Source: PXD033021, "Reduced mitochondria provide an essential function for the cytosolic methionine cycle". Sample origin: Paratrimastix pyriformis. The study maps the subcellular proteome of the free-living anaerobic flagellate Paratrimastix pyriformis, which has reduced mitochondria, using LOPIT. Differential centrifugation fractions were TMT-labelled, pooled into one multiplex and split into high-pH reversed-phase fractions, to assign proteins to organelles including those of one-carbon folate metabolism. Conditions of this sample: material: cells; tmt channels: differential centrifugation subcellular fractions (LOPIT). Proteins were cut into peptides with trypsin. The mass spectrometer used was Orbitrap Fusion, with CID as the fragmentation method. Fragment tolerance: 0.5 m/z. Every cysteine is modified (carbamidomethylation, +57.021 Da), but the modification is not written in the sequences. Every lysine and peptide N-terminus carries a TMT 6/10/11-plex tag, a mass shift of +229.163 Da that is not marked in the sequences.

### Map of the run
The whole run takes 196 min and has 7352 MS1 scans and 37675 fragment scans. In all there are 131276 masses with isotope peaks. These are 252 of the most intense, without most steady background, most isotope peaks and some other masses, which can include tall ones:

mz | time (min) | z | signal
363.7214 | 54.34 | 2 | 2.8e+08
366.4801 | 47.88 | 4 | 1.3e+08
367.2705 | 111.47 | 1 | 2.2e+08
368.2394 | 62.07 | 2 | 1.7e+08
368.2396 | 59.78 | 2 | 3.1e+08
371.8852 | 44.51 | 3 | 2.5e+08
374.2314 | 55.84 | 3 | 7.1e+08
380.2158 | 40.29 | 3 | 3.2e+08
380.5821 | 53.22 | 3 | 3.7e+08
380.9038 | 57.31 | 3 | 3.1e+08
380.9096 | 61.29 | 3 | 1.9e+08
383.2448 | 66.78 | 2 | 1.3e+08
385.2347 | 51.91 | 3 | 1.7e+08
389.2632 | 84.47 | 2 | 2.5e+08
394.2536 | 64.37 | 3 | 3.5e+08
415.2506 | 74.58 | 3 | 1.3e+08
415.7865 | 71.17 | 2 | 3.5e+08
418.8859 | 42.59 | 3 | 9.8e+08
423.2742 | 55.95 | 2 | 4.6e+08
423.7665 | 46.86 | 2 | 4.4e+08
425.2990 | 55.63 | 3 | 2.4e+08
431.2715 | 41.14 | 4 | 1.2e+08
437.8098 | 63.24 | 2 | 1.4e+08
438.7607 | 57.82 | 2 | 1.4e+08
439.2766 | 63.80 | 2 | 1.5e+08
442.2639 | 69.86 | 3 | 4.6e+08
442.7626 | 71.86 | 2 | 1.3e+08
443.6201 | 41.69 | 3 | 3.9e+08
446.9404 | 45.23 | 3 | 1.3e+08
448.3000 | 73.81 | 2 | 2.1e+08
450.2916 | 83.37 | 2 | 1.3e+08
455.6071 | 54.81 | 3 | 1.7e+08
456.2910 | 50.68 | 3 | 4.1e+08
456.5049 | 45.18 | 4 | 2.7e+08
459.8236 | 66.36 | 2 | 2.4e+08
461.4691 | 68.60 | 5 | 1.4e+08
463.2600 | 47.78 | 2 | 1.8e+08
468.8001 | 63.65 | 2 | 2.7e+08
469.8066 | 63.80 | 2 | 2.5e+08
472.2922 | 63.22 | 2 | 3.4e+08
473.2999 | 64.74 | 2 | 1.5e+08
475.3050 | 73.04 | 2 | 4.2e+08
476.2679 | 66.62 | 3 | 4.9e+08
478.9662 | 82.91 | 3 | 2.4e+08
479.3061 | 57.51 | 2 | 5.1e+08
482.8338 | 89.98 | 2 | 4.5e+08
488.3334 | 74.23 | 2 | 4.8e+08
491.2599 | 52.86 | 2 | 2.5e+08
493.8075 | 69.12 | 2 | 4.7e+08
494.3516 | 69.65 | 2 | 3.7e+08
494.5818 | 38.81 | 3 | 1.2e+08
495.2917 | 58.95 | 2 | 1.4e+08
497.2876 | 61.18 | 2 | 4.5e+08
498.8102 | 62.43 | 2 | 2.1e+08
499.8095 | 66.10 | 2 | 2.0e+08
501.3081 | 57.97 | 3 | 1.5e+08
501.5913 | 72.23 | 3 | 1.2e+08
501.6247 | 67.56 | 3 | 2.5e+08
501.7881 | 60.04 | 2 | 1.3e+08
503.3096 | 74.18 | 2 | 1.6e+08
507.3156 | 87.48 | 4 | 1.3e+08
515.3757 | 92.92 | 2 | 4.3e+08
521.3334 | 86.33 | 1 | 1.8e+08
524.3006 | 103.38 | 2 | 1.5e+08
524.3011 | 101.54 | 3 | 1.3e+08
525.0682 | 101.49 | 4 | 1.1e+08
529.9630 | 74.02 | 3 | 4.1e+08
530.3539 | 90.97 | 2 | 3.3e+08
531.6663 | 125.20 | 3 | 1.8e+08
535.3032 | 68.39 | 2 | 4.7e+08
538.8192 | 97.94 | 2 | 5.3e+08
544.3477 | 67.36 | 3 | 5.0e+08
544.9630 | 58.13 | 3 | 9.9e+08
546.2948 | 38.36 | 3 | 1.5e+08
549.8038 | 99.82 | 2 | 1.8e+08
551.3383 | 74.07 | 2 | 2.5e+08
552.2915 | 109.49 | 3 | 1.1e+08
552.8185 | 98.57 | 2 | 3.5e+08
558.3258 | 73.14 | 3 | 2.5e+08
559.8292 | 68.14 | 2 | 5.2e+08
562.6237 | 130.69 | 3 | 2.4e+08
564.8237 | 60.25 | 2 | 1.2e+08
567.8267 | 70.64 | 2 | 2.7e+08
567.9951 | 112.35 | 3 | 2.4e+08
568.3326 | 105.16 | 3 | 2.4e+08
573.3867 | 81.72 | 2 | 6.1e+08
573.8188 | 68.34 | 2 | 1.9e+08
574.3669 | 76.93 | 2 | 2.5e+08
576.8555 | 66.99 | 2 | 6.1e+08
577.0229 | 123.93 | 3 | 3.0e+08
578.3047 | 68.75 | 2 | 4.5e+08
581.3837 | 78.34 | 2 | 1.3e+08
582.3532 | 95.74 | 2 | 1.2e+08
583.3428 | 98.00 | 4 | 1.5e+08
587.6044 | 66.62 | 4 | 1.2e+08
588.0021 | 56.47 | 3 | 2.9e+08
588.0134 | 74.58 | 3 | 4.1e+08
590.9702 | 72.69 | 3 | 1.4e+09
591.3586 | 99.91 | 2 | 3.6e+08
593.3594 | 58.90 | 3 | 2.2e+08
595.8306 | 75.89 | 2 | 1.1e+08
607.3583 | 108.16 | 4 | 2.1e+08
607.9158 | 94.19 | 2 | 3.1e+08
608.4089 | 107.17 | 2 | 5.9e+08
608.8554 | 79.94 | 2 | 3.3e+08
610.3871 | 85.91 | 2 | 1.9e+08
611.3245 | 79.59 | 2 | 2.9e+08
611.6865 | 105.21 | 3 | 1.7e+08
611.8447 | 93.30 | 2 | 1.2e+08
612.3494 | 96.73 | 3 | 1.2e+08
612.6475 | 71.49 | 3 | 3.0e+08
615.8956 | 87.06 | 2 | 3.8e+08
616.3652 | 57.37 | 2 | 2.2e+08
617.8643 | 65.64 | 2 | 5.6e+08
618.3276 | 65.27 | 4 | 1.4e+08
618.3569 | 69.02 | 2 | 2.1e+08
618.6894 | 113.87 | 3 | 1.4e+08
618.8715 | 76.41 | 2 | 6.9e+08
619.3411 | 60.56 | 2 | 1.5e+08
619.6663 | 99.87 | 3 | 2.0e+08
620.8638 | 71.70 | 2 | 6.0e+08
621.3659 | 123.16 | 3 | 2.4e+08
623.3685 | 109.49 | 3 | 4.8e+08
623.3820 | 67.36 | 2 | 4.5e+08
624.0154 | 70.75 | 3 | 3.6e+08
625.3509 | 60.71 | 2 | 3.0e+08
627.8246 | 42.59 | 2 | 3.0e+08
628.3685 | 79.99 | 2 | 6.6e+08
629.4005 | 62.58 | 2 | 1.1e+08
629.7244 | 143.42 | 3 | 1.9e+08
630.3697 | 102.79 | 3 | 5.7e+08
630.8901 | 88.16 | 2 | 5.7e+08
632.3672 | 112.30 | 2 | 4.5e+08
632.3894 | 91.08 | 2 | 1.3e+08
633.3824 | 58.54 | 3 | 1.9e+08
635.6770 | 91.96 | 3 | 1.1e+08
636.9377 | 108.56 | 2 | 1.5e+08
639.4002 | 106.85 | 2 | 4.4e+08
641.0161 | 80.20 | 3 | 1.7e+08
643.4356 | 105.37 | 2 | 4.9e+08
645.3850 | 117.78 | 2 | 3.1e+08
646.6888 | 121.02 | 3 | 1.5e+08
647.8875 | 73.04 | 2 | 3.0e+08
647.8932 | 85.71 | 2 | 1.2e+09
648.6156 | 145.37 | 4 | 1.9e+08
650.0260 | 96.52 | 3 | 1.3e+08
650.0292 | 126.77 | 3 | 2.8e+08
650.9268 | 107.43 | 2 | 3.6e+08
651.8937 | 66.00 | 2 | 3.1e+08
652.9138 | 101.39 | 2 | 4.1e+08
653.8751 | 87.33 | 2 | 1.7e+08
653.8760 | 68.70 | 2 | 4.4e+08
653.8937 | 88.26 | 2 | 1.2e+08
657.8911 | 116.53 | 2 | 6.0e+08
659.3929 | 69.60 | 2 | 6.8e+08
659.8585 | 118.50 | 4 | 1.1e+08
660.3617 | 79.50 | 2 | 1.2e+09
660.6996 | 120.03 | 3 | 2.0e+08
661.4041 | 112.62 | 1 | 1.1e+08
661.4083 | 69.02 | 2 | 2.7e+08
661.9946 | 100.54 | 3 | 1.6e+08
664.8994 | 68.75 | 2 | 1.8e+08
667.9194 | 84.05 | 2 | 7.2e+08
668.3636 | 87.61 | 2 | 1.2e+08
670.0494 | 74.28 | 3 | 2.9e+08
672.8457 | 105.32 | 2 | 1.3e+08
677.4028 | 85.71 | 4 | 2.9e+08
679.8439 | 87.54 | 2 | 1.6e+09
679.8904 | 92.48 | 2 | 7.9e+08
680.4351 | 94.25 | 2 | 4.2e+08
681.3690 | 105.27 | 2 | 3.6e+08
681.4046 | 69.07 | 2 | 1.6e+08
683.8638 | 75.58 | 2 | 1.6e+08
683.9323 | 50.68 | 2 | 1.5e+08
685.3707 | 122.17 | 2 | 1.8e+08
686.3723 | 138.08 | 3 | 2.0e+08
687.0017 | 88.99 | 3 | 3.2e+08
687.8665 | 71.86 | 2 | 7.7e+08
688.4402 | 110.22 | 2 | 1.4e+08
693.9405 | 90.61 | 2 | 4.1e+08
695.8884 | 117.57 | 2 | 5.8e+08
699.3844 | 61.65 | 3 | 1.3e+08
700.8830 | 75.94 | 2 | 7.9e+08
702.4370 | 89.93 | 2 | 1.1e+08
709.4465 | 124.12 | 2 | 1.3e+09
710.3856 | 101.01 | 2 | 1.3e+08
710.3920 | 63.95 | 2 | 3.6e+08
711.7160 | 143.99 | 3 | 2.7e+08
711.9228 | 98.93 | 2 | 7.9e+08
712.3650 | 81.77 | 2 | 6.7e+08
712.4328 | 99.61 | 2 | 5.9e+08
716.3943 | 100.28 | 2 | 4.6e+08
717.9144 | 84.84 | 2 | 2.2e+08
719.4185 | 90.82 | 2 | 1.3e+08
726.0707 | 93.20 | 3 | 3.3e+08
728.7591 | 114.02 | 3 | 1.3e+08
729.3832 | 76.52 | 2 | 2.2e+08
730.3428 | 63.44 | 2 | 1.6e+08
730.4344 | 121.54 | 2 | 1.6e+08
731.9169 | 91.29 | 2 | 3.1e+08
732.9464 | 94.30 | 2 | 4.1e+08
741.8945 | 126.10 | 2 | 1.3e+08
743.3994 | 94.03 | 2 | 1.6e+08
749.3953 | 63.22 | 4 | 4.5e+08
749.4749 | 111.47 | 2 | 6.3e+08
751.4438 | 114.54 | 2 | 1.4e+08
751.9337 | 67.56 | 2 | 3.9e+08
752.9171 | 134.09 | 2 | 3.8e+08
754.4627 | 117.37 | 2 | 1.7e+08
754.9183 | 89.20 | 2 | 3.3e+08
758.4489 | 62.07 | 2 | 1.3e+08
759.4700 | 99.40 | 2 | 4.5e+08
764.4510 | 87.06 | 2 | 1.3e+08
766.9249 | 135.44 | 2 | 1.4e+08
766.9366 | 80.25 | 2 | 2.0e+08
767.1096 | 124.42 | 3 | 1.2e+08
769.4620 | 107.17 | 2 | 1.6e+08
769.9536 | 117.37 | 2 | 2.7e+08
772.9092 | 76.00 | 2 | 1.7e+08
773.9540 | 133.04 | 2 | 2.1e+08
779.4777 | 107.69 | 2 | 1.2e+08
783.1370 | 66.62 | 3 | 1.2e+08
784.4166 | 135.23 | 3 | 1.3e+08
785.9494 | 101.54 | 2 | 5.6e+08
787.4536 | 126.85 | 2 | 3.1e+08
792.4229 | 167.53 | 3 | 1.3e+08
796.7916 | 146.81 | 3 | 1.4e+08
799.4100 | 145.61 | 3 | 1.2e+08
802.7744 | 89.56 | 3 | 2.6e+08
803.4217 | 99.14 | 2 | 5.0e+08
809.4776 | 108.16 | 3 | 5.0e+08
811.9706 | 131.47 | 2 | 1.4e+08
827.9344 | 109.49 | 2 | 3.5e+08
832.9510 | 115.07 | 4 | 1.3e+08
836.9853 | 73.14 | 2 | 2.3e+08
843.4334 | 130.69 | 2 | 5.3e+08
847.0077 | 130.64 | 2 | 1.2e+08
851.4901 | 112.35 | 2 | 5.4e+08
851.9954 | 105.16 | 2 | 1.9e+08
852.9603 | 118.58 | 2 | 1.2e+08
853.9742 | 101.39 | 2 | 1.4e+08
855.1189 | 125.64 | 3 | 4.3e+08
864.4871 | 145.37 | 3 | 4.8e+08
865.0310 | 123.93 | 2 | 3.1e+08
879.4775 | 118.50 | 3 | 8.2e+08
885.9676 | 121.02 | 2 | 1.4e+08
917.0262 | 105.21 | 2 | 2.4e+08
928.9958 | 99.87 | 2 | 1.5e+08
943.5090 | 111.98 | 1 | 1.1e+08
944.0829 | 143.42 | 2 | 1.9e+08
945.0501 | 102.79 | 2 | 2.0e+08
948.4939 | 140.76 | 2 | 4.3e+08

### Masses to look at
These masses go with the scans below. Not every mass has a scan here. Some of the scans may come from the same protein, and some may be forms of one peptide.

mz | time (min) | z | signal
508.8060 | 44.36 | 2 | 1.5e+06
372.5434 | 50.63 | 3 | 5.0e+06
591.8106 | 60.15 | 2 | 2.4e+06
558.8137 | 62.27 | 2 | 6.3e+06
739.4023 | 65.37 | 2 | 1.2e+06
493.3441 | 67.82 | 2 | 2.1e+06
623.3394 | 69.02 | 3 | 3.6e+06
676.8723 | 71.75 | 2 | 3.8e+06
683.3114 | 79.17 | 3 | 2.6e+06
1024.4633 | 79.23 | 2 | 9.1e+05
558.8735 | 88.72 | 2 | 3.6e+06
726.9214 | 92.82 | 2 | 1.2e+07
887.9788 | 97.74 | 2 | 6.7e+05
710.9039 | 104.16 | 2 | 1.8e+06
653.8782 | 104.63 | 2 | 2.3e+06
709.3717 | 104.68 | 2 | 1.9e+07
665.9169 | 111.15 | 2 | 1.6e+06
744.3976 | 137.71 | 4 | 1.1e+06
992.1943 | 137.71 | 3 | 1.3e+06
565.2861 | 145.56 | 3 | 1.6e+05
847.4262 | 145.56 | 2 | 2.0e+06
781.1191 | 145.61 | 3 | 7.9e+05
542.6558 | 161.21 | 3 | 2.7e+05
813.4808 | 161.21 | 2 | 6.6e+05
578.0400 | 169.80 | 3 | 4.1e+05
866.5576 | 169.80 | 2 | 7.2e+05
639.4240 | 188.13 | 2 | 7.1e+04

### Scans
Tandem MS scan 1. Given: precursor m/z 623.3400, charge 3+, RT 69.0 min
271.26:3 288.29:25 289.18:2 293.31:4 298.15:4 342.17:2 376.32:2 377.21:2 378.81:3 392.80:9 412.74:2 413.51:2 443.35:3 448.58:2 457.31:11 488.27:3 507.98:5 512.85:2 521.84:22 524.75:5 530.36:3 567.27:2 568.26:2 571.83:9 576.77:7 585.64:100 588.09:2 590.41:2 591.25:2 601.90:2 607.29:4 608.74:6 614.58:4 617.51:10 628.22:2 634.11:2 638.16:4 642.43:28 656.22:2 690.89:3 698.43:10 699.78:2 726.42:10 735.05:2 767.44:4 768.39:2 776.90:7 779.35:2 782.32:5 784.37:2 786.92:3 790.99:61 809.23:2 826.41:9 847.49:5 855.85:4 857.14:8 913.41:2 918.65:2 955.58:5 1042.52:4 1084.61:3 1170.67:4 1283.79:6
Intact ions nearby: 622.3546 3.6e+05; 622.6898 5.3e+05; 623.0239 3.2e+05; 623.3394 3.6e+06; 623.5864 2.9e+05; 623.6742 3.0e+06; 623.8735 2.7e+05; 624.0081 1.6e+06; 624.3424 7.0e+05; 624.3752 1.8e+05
Best match: RPTAEEEQLPAELR
How sure: 0.99
Ion assignments:
271.26: y2-NH3
288.29: y2
392.80: b5++
457.31: b6++
488.27: y4
521.84: b7++
585.64: y5 or b8++
607.29: y10++
617.51: parent-H2O+++
642.43: b9++
690.89: b10++
698.43: y6
726.42: b11++
767.44: b5-NH3
768.39: b5-NH3 13C
790.99: b12++
826.41: y7
847.49: b13++
955.58: y8
1042.52: b7
1084.61: y9
1170.67: b8
1283.79: b9

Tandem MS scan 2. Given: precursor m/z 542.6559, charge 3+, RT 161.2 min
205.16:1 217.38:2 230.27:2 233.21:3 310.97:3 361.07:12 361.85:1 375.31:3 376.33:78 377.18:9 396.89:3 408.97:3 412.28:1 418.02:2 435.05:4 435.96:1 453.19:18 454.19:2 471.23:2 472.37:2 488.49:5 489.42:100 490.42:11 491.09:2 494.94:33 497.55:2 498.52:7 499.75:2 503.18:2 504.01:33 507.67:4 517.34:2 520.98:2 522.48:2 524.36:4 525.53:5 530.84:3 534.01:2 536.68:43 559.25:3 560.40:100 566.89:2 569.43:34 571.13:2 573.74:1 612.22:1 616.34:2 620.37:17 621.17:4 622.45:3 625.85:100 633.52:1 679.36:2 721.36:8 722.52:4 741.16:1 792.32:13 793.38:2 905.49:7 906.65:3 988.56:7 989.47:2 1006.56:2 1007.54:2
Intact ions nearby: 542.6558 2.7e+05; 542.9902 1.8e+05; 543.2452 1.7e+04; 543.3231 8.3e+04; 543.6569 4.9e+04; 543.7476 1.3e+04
Best match: NFMGLLTMLK
How sure: 0.99
Ion assignments:
361.07: y4++
376.33: y1
377.18: y1 13C
396.89: b5++
453.19: b6++
471.23: y2-H2O
489.42: y2
490.42: y2 13C
491.09: b2
494.94: b7-H2O++
504.01: b7++
536.68: parent-H2O+++
560.40: b8-H2O++
569.43: b8++
620.37: y3
621.17: y3 13C
622.45: b3
625.85: b9++
679.36: b4
721.36: y4
722.52: y4 13C
792.32: b5
793.38: b5 13C
905.49: b6
906.65: b6 13C
988.56: b7-H2O
989.47: b7-H2O 13C

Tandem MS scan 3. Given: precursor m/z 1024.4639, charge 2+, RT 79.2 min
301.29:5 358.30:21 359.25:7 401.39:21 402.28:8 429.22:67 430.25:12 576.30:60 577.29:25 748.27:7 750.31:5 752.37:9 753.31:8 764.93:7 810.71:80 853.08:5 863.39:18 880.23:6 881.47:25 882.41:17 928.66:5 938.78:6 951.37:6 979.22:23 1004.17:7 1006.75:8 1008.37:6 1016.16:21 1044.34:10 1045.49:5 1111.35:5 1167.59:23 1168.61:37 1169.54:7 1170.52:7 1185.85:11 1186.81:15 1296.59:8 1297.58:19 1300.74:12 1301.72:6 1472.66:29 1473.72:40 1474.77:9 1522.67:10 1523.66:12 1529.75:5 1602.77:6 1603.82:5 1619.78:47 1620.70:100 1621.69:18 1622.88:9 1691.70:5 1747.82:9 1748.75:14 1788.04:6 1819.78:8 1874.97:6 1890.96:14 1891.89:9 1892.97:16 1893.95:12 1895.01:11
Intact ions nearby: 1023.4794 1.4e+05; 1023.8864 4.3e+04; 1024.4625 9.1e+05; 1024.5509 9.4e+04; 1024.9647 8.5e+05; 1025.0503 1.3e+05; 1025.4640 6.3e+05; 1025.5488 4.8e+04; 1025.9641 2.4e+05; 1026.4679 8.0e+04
Best match: AGAPPEEGCAMGDLCGAR
How sure: 0.99
Ion assignments:
301.29: b1
358.30: b2
359.25: b2 13C
401.39: a3
429.22: b3
430.25: b3 13C
576.30: y5
577.29: y5 13C
748.27: y7
752.37: b6
810.71: y15++
863.39: b7-H2O
881.47: b7
882.41: b7 13C
1167.59: y11
1296.59: y12
1300.74: b11
1301.72: b11 13C
1472.66: b13
1522.67: y14
1602.77: y15-NH3
1603.82: y15-NH3 13C
1619.78: y15
1747.82: y17

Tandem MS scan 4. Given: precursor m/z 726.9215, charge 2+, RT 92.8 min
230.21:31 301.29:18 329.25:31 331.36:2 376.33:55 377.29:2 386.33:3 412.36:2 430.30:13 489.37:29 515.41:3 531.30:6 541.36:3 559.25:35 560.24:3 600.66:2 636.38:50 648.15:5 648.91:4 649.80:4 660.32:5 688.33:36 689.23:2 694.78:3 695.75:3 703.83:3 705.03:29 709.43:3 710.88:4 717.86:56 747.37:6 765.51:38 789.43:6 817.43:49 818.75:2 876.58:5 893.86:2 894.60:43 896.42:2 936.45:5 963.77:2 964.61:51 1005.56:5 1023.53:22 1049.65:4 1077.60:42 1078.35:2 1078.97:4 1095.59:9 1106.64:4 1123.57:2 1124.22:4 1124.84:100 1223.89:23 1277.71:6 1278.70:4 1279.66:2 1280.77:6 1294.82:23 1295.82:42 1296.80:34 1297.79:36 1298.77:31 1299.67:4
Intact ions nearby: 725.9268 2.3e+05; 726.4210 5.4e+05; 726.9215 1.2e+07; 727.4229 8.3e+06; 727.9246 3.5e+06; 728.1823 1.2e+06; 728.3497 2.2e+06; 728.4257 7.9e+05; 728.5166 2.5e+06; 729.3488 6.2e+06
Best match: VTEEEFIK
How sure: 0.99
Ion assignments:
301.29: a1
329.25: b1
376.33: y1
377.29: y1 13C
412.36: b2-H2O
430.30: b2
489.37: y2
531.30: a3
541.36: b3-H2O
559.25: b3
560.24: b3 13C
636.38: y3
660.32: a4
688.33: b4
689.23: b4 13C
717.86: parent-H2O++
765.51: y4
789.43: a5
817.43: b5
876.58: y5-H2O
894.60: y5
936.45: a6
964.61: b6
1005.56: y6-H2O
1023.53: y6
1049.65: a7
1077.60: b7
1106.64: y7-H2O

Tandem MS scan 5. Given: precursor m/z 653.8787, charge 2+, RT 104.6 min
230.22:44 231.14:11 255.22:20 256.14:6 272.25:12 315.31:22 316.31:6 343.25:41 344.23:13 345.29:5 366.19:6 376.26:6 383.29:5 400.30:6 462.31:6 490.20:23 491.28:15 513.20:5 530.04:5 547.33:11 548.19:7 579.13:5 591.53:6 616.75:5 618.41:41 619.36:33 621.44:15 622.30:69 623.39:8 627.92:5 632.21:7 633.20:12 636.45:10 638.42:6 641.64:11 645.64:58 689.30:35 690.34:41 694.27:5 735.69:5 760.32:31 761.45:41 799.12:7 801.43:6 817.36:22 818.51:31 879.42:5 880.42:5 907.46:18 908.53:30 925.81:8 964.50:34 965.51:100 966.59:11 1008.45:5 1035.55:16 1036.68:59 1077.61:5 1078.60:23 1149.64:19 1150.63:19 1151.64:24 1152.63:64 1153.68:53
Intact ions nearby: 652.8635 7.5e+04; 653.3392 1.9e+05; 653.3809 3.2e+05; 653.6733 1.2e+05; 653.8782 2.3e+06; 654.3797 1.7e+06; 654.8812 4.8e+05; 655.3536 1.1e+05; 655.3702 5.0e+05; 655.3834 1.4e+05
Best match: LFQAAFQPR
How sure: 0.99
Ion assignments:
255.22: y2-NH3
272.25: y2
315.31: a1
343.25: b1
400.30: y3
462.31: a2
490.20: b2
547.33: y4
618.41: y5 or b3
645.64: parent-NH3++
689.30: y6
760.32: b5
817.36: y7
879.42: a6
907.46: b6
964.50: y8
1035.55: b7

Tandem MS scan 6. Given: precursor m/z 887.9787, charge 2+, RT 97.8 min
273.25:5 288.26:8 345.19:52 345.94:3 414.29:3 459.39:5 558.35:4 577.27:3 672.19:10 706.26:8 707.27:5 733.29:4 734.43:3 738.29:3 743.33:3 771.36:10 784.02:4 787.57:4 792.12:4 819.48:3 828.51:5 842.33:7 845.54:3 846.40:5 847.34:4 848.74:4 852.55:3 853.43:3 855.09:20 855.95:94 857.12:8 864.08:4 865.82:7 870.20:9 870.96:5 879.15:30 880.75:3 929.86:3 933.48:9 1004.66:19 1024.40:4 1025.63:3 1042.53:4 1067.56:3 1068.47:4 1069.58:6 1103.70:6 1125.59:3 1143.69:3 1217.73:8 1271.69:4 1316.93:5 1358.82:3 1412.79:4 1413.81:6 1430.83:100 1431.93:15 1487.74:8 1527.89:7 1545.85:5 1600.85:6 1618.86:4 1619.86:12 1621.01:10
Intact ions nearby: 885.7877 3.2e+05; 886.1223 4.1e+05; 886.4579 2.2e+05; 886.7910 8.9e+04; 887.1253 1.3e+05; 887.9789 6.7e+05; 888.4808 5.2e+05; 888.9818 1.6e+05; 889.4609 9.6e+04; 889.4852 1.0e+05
Best match: no peptide assigned

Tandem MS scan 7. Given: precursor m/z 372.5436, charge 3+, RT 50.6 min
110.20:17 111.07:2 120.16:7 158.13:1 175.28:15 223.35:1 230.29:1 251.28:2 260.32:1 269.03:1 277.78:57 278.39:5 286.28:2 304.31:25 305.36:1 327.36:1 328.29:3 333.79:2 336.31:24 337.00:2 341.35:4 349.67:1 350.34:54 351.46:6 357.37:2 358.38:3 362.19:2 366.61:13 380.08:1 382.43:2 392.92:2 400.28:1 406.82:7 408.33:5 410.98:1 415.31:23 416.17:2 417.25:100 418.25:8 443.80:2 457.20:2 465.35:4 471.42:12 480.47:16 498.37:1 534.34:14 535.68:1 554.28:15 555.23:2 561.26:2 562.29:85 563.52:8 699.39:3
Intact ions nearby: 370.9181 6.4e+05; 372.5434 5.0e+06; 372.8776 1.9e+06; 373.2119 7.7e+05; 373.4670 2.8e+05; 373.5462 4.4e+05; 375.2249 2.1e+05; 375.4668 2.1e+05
Best match: AGGFHLER
How sure: 0.99
Ion assignments:
110.20: imm(H)
120.16: imm(F)
175.28: y1
277.78: y4++
304.31: y2
350.34: b5++
358.38: b2
366.61: parent-H2O+++
406.82: b6++
408.33: y7++
415.31: b3
416.17: b3 13C
417.25: y3
418.25: y3 13C
471.42: b7++
554.28: y4
555.23: y4 13C
562.29: b4
699.39: b5

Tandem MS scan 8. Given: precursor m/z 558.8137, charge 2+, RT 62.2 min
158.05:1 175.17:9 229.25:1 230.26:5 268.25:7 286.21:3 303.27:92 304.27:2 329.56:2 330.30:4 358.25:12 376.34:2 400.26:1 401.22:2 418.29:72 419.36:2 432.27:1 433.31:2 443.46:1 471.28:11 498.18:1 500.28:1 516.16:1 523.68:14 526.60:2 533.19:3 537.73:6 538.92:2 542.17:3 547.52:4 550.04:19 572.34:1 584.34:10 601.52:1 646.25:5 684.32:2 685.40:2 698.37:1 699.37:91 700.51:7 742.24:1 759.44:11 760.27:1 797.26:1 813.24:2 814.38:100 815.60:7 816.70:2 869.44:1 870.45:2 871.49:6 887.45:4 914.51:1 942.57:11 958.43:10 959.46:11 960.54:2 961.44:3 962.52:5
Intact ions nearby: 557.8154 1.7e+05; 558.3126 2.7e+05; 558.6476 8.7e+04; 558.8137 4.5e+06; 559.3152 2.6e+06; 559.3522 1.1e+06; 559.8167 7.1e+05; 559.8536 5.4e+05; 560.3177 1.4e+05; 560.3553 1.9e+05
Best match: QLLDDGAR
How sure: 0.99
Ion assignments:
175.17: y1
286.21: y3-NH3
303.27: y3
330.30: a1
358.25: b1
401.22: y4-NH3
418.29: y4
419.36: y4 13C
471.28: b2
533.19: y5
550.04: parent-H2O++
584.34: b3
646.25: y6
699.37: b4
700.51: b4 13C
759.44: y7
760.27: y7 13C
814.38: b5
871.49: b6
942.57: b7

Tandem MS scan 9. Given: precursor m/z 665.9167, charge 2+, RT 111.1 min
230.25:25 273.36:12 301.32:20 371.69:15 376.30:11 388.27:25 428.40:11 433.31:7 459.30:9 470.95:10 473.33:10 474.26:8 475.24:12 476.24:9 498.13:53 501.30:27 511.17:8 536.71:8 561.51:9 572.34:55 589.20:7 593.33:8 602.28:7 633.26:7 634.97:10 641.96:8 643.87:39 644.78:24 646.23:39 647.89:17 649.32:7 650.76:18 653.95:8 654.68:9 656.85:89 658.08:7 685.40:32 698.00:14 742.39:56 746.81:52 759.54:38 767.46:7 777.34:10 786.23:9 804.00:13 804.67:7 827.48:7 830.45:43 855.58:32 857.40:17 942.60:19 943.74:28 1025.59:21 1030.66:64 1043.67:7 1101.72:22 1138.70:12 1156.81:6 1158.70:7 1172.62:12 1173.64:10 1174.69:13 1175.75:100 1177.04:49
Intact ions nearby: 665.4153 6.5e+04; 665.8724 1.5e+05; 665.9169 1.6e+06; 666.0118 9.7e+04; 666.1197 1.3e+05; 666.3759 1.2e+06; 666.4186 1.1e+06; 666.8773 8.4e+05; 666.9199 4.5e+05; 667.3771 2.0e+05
Best match: ASLALGLSTLR
How sure: 0.99
Ion assignments:
273.36: a1
301.32: b1
388.27: b2
459.30: y4-NH3
473.33: a3
501.30: b3
572.34: b4
646.23: y6
656.85: parent-H2O++
685.40: b5
742.39: b6
759.54: y7
827.48: a7
830.45: y8
855.58: b7
942.60: b8
943.74: y9
1025.59: b9-H2O
1030.66: y10
1043.67: b9
1138.70: b10-H2O
1156.81: b10

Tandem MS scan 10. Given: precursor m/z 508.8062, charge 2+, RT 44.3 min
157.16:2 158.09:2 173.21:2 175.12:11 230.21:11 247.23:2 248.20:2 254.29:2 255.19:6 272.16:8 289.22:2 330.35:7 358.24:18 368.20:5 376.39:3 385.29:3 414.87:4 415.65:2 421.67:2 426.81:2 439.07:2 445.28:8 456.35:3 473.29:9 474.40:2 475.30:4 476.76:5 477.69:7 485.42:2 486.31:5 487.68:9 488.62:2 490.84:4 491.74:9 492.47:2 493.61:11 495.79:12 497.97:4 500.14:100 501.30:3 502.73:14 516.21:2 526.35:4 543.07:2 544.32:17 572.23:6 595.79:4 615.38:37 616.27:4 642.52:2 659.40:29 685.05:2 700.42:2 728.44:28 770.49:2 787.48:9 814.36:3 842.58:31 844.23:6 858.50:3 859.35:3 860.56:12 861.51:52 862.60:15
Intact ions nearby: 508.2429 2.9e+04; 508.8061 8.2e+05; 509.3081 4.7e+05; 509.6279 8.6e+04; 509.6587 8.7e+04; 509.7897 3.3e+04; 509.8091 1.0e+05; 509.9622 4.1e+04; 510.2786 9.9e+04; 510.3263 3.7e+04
Best match: QSVALNR
How sure: 0.99
Ion assignments:
157.16: y1-H2O
175.12: y1
272.16: y2-NH3
289.22: y2
358.24: b1
385.29: y3-NH3
445.28: b2
456.35: y4-NH3
473.29: y4
474.40: y4 13C
500.14: parent-H2O++
526.35: b3-H2O
544.32: b3
615.38: b4
616.27: b4 13C
659.40: y6
700.42: a5
728.44: b5
842.58: b6

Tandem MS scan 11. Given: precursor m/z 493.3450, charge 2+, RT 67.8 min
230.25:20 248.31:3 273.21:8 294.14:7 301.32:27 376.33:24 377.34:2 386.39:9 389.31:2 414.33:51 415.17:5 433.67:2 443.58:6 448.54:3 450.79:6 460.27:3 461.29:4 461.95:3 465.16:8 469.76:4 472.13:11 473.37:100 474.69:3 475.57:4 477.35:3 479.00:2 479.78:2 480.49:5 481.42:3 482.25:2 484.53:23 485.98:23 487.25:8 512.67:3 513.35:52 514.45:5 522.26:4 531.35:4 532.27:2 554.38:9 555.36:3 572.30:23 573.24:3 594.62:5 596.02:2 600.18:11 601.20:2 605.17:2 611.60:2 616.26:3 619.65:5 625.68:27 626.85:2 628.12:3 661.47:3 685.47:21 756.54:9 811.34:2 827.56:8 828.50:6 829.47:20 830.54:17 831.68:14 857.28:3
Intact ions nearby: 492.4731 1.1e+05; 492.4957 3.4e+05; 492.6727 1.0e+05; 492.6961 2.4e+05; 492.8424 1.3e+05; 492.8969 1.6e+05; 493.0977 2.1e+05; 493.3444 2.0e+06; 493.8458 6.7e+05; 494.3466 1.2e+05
Best match: no reliable match

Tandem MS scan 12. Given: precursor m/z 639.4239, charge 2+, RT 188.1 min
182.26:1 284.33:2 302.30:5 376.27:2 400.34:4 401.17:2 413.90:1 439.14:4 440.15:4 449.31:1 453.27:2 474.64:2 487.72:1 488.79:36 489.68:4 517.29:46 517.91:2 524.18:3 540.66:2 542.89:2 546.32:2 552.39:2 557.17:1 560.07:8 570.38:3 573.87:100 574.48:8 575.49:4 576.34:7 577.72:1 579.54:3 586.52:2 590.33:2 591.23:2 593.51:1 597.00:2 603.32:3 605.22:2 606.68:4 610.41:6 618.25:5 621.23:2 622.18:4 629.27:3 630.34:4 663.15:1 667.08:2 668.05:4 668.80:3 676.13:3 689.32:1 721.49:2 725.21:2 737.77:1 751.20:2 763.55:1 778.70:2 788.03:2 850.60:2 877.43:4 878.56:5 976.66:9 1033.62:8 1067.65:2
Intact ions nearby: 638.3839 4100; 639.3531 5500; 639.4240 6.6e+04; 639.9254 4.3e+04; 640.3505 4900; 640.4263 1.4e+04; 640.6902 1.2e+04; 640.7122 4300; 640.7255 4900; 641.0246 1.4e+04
Best match: GLPLGPLVGIL
How sure: 0.90
Ion assignments:
284.33: y3-H2O
302.30: y3
400.34: b2
610.41: b4
877.43: b7
878.56: y9
976.66: b8
1033.62: b9

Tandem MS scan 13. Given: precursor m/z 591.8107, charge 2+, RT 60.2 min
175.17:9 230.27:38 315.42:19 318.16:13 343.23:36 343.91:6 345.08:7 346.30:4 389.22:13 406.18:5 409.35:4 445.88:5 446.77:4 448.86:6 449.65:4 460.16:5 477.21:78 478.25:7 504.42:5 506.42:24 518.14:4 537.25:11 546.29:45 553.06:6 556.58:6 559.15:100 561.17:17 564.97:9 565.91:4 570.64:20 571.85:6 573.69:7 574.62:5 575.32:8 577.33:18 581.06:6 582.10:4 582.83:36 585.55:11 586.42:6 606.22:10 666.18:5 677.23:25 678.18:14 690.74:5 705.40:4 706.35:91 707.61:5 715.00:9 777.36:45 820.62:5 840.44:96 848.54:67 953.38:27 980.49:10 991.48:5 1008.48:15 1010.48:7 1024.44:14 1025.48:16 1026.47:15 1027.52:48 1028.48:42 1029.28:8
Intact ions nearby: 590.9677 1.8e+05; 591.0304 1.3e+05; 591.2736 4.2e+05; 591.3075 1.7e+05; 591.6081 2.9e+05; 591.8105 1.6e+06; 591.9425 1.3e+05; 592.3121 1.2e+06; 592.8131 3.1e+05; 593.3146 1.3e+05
Best match: LYAEAACR
How sure: 0.99
Ion assignments:
175.17: y1
318.16: y2-NH3
343.23: b1
389.22: y3-NH3
406.18: y3
460.16: y4-NH3
477.21: y4
506.42: b2
577.33: b3
582.83: parent-H2O++
606.22: y5
677.23: y6
678.18: y6 13C
706.35: b4
777.36: b5
840.44: y7
848.54: b6
980.49: a7
991.48: b7-NH3
1008.48: b7

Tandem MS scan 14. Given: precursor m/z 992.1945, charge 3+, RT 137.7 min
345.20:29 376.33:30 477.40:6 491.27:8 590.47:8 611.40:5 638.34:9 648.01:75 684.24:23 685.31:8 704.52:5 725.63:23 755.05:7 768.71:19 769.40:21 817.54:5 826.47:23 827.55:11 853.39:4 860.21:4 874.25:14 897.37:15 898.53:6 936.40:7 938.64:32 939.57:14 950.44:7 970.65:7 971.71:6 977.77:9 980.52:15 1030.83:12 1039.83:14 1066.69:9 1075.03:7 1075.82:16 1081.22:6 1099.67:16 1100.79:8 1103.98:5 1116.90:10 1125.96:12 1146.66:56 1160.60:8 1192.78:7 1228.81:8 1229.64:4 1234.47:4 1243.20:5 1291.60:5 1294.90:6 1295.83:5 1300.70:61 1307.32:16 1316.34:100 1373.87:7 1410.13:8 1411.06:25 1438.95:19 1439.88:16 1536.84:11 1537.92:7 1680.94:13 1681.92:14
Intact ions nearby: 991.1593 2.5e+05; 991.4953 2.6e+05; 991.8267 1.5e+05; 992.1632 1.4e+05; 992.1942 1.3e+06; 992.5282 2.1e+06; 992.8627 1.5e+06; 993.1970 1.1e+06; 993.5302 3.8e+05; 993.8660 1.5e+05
Best match: DPLELRPEDLEPIETTATSFDK
How sure: 0.99
Ion assignments:
345.20: b1
376.33: y1
477.40: b6++
491.27: y2
590.47: b8++
638.34: y3
648.01: b9++
704.52: b10++
725.63: y4
768.71: b11++
817.54: b12++
826.47: y5
827.55: y5 13C
874.25: b13++
938.64: b14++
1030.83: b16-H2O++
1039.83: b16++
1075.03: b17++
1099.67: y8
1100.79: y8 13C
1116.90: b18-H2O++
1125.96: b18++
1228.81: y9
1229.64: y9 13C
1294.90: b9
1295.83: b9 13C
1438.95: y11
1439.88: y11 13C
1536.84: b11
1537.92: b11 13C
1680.94: y13
1681.92: y13 13C

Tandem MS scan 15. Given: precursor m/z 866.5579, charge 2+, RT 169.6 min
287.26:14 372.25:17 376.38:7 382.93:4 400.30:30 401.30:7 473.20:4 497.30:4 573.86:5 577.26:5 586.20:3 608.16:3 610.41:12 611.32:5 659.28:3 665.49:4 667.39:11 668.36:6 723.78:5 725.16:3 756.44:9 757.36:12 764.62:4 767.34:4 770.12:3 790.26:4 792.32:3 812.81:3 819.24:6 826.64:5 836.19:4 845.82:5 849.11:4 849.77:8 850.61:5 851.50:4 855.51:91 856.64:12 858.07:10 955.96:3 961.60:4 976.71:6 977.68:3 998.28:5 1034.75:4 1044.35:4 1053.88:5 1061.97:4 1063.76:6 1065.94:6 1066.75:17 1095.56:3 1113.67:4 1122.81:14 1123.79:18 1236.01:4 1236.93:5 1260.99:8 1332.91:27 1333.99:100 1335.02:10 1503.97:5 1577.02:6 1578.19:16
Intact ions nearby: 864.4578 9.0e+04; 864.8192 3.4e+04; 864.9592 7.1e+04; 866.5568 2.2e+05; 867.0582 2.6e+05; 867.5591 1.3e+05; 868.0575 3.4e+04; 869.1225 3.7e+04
Against scan 12, the neutral mass is about 454.27 Da heavier. Shared peaks include scan 12's b2, b4 and b8. Moved by the same mass: scan 12's y3 to 756.44 (y7 here), y9 to 1332.91 (y13 here).
Best match: GLPLGPLVGILAQVR
How sure: 0.99
Ion assignments:
287.26: b1
372.25: a2
400.30: b2
401.30: b2 13C
473.20: y4
497.30: b3
610.41: b4
611.32: b4 13C
667.39: b5
668.36: b5 13C
756.44: y7
764.62: b6
855.51: y8
856.64: y8 13C
976.71: b8
977.68: b8 13C
1122.81: y11
1332.91: y13

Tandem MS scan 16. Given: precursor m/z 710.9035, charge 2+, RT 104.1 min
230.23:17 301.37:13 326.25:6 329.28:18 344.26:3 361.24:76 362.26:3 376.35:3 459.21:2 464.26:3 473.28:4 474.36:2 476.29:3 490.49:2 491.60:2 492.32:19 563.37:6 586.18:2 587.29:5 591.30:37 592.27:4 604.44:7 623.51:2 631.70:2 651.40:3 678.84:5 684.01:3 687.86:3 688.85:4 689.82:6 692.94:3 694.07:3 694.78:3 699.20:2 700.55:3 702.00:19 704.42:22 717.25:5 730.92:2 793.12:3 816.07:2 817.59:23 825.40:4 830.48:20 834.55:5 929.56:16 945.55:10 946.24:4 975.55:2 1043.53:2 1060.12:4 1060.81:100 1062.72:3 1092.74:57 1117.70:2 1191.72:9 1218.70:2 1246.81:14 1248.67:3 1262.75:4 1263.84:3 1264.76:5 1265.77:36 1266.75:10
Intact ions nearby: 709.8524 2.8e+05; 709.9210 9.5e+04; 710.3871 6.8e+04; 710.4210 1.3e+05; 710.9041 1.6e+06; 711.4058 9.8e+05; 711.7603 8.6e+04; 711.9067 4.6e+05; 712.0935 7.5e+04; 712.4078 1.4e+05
Best match: VYVLLQDGER
How sure: 0.99
Ion assignments:
301.37: a1
329.28: b1
344.26: y3-NH3
361.24: y3
362.26: y3 13C
459.21: y4-NH3
464.26: a2
476.29: y4
492.32: b2
563.37: a3
587.29: y5-NH3
591.30: b3
592.27: b3 13C
604.44: y5
702.00: parent-H2O++
704.42: b4
817.59: b5
830.48: y7
929.56: y8
945.55: b6
1043.53: b7-NH3
1060.81: b7
1092.74: y9
1117.70: b8
1218.70: a9
1246.81: b9

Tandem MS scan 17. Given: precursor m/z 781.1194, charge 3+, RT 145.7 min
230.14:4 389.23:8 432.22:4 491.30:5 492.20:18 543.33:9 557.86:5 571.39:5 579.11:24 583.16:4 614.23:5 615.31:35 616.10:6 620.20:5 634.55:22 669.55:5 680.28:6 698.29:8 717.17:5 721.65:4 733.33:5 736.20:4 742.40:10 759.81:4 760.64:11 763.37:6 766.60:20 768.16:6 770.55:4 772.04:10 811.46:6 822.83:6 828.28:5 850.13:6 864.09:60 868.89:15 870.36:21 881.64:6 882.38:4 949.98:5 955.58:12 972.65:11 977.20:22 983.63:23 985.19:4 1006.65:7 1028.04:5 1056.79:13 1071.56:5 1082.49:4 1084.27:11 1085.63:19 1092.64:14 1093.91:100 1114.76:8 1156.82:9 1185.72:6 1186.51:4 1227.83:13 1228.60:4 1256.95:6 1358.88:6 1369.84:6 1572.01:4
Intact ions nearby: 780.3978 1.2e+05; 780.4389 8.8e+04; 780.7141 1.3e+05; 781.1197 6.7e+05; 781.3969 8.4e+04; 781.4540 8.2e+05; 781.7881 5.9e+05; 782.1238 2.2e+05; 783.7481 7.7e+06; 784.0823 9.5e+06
Best match: TTFYQLMAALKPETLR
How sure: 0.99
Ion assignments:
389.23: y3
432.22: b2
492.20: b6++
543.33: y7++
579.11: y8++
615.31: y5
742.40: b4
864.09: b11++
870.36: b5
882.38: y13++
972.65: y6
977.20: b13++
983.63: b6
1084.27: b15++
1085.63: y7
1114.76: b7
1156.82: y8
1185.72: b8
1227.83: y9
1358.88: y10
1369.84: b10

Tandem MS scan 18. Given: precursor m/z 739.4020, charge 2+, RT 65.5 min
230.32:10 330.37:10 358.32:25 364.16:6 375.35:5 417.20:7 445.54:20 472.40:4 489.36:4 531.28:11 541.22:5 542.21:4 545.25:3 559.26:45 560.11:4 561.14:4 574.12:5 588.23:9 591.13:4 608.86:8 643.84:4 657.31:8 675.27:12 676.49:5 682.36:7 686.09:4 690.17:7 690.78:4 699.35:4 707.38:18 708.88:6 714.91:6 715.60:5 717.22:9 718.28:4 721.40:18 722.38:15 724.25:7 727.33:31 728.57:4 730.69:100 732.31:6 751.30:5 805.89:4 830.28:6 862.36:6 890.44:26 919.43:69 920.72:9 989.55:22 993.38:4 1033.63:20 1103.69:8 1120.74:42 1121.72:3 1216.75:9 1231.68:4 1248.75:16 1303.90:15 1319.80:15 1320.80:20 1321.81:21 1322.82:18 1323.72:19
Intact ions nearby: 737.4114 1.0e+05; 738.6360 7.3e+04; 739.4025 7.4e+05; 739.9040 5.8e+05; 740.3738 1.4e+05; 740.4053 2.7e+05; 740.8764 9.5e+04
Best match: QSNPAYVNLSR
How sure: 0.99
Ion assignments:
330.37: a1
358.32: b1
375.35: y3
417.20: a2
445.54: b2
472.40: y4-NH3
489.36: y4
531.28: a3
541.22: b3-H2O
559.26: b3
560.11: b3 13C
588.23: y5
699.35: a5
727.33: b5
730.69: parent-H2O++
751.30: y6
890.44: b6
919.43: y8
989.55: b7
1033.63: y9
1103.69: b8
1120.74: y10
1121.72: y10 13C
1216.75: b9
1303.90: b10

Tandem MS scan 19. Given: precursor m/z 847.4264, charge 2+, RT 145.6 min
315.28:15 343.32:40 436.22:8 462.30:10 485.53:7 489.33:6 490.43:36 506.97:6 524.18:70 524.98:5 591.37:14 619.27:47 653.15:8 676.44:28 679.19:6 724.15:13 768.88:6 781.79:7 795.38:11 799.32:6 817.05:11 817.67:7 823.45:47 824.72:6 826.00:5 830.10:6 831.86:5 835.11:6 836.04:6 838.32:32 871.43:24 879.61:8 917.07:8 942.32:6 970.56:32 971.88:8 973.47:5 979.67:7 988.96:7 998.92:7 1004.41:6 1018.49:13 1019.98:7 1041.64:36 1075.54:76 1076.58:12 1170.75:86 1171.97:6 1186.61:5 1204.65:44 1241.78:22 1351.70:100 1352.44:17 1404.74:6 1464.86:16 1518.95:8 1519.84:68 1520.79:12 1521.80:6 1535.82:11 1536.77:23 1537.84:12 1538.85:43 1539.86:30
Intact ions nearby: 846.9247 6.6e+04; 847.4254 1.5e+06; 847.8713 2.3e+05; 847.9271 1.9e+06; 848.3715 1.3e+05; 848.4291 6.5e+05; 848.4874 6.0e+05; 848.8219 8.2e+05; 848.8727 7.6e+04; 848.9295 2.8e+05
Best match: LFEGFFAEAYDR
How sure: 0.99
Ion assignments:
315.28: a1
343.32: b1
436.22: y3-NH3 or y7++
462.30: a2
490.43: b2
524.18: y4
591.37: a3
619.27: b3
653.15: y5
676.44: b4
724.15: y6
795.38: a5
823.45: b5
838.32: parent-H2O++
871.43: y7
970.56: b6
1018.49: y8
1041.64: b7
1075.54: y9
1076.58: y9 13C
1170.75: b8
1186.61: y10-H2O
1204.65: y10
1241.78: b9
1351.70: y11
1404.74: b10
1519.84: b11
1520.79: b11 13C

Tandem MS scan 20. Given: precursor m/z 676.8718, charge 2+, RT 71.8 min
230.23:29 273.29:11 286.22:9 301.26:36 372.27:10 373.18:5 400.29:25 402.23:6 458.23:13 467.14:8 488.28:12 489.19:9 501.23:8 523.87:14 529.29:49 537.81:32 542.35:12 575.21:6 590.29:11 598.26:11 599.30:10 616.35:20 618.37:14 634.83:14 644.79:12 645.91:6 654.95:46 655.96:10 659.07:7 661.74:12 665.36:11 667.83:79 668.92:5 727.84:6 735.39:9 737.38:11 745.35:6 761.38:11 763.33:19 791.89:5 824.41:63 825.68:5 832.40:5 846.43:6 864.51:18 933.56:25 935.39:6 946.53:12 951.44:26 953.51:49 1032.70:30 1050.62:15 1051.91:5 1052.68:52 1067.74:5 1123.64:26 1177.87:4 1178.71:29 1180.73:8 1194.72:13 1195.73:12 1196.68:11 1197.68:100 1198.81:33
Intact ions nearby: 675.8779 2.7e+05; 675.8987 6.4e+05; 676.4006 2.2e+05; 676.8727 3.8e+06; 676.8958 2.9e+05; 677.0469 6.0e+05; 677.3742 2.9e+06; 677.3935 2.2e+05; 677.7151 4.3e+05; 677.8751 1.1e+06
Best match: AVESFTSVQR
How sure: 0.99
Ion assignments:
273.29: a1
286.22: y2-NH3
301.26: b1
372.27: a2
400.29: b2
402.23: y3
501.23: a3
529.29: b3
590.29: y5
616.35: b4
667.83: parent-H2O++
737.38: y6
745.35: b5-H2O
763.33: b5
824.41: y7
846.43: b6-H2O
864.51: b6
933.56: b7-H2O
935.39: y8-H2O
951.44: b7
953.51: y8
1050.62: b8
1052.68: y9
1178.71: b9

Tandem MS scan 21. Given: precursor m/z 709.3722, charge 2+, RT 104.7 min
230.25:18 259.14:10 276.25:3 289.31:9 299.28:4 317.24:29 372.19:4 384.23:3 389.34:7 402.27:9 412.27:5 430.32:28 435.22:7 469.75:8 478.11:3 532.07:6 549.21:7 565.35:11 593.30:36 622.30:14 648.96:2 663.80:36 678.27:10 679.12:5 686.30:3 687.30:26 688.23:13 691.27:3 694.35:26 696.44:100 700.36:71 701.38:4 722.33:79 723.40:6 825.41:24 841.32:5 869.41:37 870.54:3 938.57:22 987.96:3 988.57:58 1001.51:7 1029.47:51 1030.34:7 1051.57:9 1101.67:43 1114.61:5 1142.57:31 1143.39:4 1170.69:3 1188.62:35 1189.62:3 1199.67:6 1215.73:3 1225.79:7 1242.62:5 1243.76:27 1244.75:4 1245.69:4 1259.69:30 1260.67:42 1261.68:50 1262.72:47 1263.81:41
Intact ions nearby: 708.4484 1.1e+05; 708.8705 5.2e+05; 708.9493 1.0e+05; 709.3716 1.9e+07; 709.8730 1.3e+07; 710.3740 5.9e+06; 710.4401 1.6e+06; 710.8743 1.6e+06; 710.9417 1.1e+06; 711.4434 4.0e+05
Best match: SLYEFCITR
How sure: 0.99
Ion assignments:
259.14: y2-NH3
276.25: y2
289.31: a1
317.24: b1
372.19: y3-NH3
389.34: y3
402.27: a2
412.27: b2-H2O
430.32: b2
549.21: y4
565.35: a3
593.30: b3
678.27: y5-H2O
679.12: y5-H2O 13C
694.35: a4
696.44: y5
700.36: parent-H2O++
722.33: b4
723.40: b4 13C
825.41: y6
869.41: b5
870.54: b5 13C
988.57: y7
1001.51: a6
1029.47: b6
1030.34: b6 13C
1101.67: y8
1114.61: a7
1142.57: b7
1143.39: b7 13C
1215.73: a8
1225.79: b8-H2O
1243.76: b8
1244.75: b8 13C

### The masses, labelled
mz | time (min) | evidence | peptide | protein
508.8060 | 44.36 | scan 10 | QSVALNR | HECT E3 ubiquitin ligase (A0ABQ8UTH5)
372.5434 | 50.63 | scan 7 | AGGFHLER | HECT E3 ubiquitin ligase (A0ABQ8UTH5)
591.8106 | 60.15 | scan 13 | LYAEAACR | Phosphorylated CTD-interacting factor 1 (A0ABQ8U7Q3)
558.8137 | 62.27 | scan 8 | QLLDDGAR | PPM-type phosphatase domain-containing protein (A0ABQ8UVP2)
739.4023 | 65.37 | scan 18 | QSNPAYVNLSR | HECT E3 ubiquitin ligase (A0ABQ8UTH5)
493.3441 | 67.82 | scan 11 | not assigned | -
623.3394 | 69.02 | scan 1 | RPTAEEEQLPAELR | Phosphorylated CTD-interacting factor 1 (A0ABQ8U7Q3)
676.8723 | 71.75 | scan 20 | AVESFTSVQR | HECT E3 ubiquitin ligase (A0ABQ8UTH5)
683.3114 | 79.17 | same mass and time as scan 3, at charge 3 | AGAPPEEGCAMGDLCGAR | PPM-type phosphatase domain-containing protein (A0ABQ8UVP2)
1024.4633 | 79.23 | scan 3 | AGAPPEEGCAMGDLCGAR | PPM-type phosphatase domain-containing protein (A0ABQ8UVP2)
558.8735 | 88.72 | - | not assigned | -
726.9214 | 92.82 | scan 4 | VTEEEFIK | HECT E3 ubiquitin ligase (A0ABQ8UTH5)
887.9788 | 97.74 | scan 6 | not assigned | -
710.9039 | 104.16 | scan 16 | VYVLLQDGER | HECT E3 ubiquitin ligase (A0ABQ8UTH5)
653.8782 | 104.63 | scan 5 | LFQAAFQPR | Phosphorylated CTD-interacting factor 1 (A0ABQ8U7Q3)
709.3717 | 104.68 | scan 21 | SLYEFCITR | HECT E3 ubiquitin ligase (A0ABQ8UTH5)
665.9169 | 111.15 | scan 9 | ASLALGLSTLR | HECT E3 ubiquitin ligase (A0ABQ8UTH5)
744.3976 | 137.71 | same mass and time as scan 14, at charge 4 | DPLELRPEDLEPIETTATSFDK | HECT E3 ubiquitin ligase (A0ABQ8UTH5)
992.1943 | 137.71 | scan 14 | DPLELRPEDLEPIETTATSFDK | HECT E3 ubiquitin ligase (A0ABQ8UTH5)
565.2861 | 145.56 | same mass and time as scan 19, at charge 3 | LFEGFFAEAYDR | Phosphorylated CTD-interacting factor 1 (A0ABQ8U7Q3)
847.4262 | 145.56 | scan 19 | LFEGFFAEAYDR | Phosphorylated CTD-interacting factor 1 (A0ABQ8U7Q3)
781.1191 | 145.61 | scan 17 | TTFYQLMAALKPETLR | HECT E3 ubiquitin ligase (A0ABQ8UTH5)
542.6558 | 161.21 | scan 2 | NFMGLLTMLK | HECT E3 ubiquitin ligase (A0ABQ8UTH5)
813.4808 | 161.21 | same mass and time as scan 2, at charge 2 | NFMGLLTMLK | HECT E3 ubiquitin ligase (A0ABQ8UTH5)
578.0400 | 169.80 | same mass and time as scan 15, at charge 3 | GLPLGPLVGILAQVR | HECT E3 ubiquitin ligase (A0ABQ8UTH5)
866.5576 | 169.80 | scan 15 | GLPLGPLVGILAQVR | HECT E3 ubiquitin ligase (A0ABQ8UTH5)
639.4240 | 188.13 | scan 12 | GLPLGPLVGIL | HECT E3 ubiquitin ligase (A0ABQ8UTH5)

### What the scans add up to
- Scans 1, 5, 13 and 19: 4 peptides of Phosphorylated CTD-interacting factor 1 (PAPYR_10961, A0ABQ8U7Q3). These scans cover residues 190-203, 230-237, 301-309 and 313-324 of its 866 residues.
- Scans 2, 4, 7, 9, 10, 12, 14, 15, 16, 17, 18, 20 and 21: 13 peptides of HECT E3 ubiquitin ligase (PAPYR_1323, A0ABQ8UTH5). These scans cover residues 3576-3585, 3692-3701, 3901-3911, 3973-3987, 4028-4049, 4407-4413, 4417-4440, 4725-4734, 4928-4938 and 4983-4999 of its 5162 residues.
- Scans 3 and 8: 2 peptides of PPM-type phosphatase domain-containing protein (PAPYR_430, A0ABQ8UVP2). These scans cover residues 85-92 and 230-247 of its 774 residues.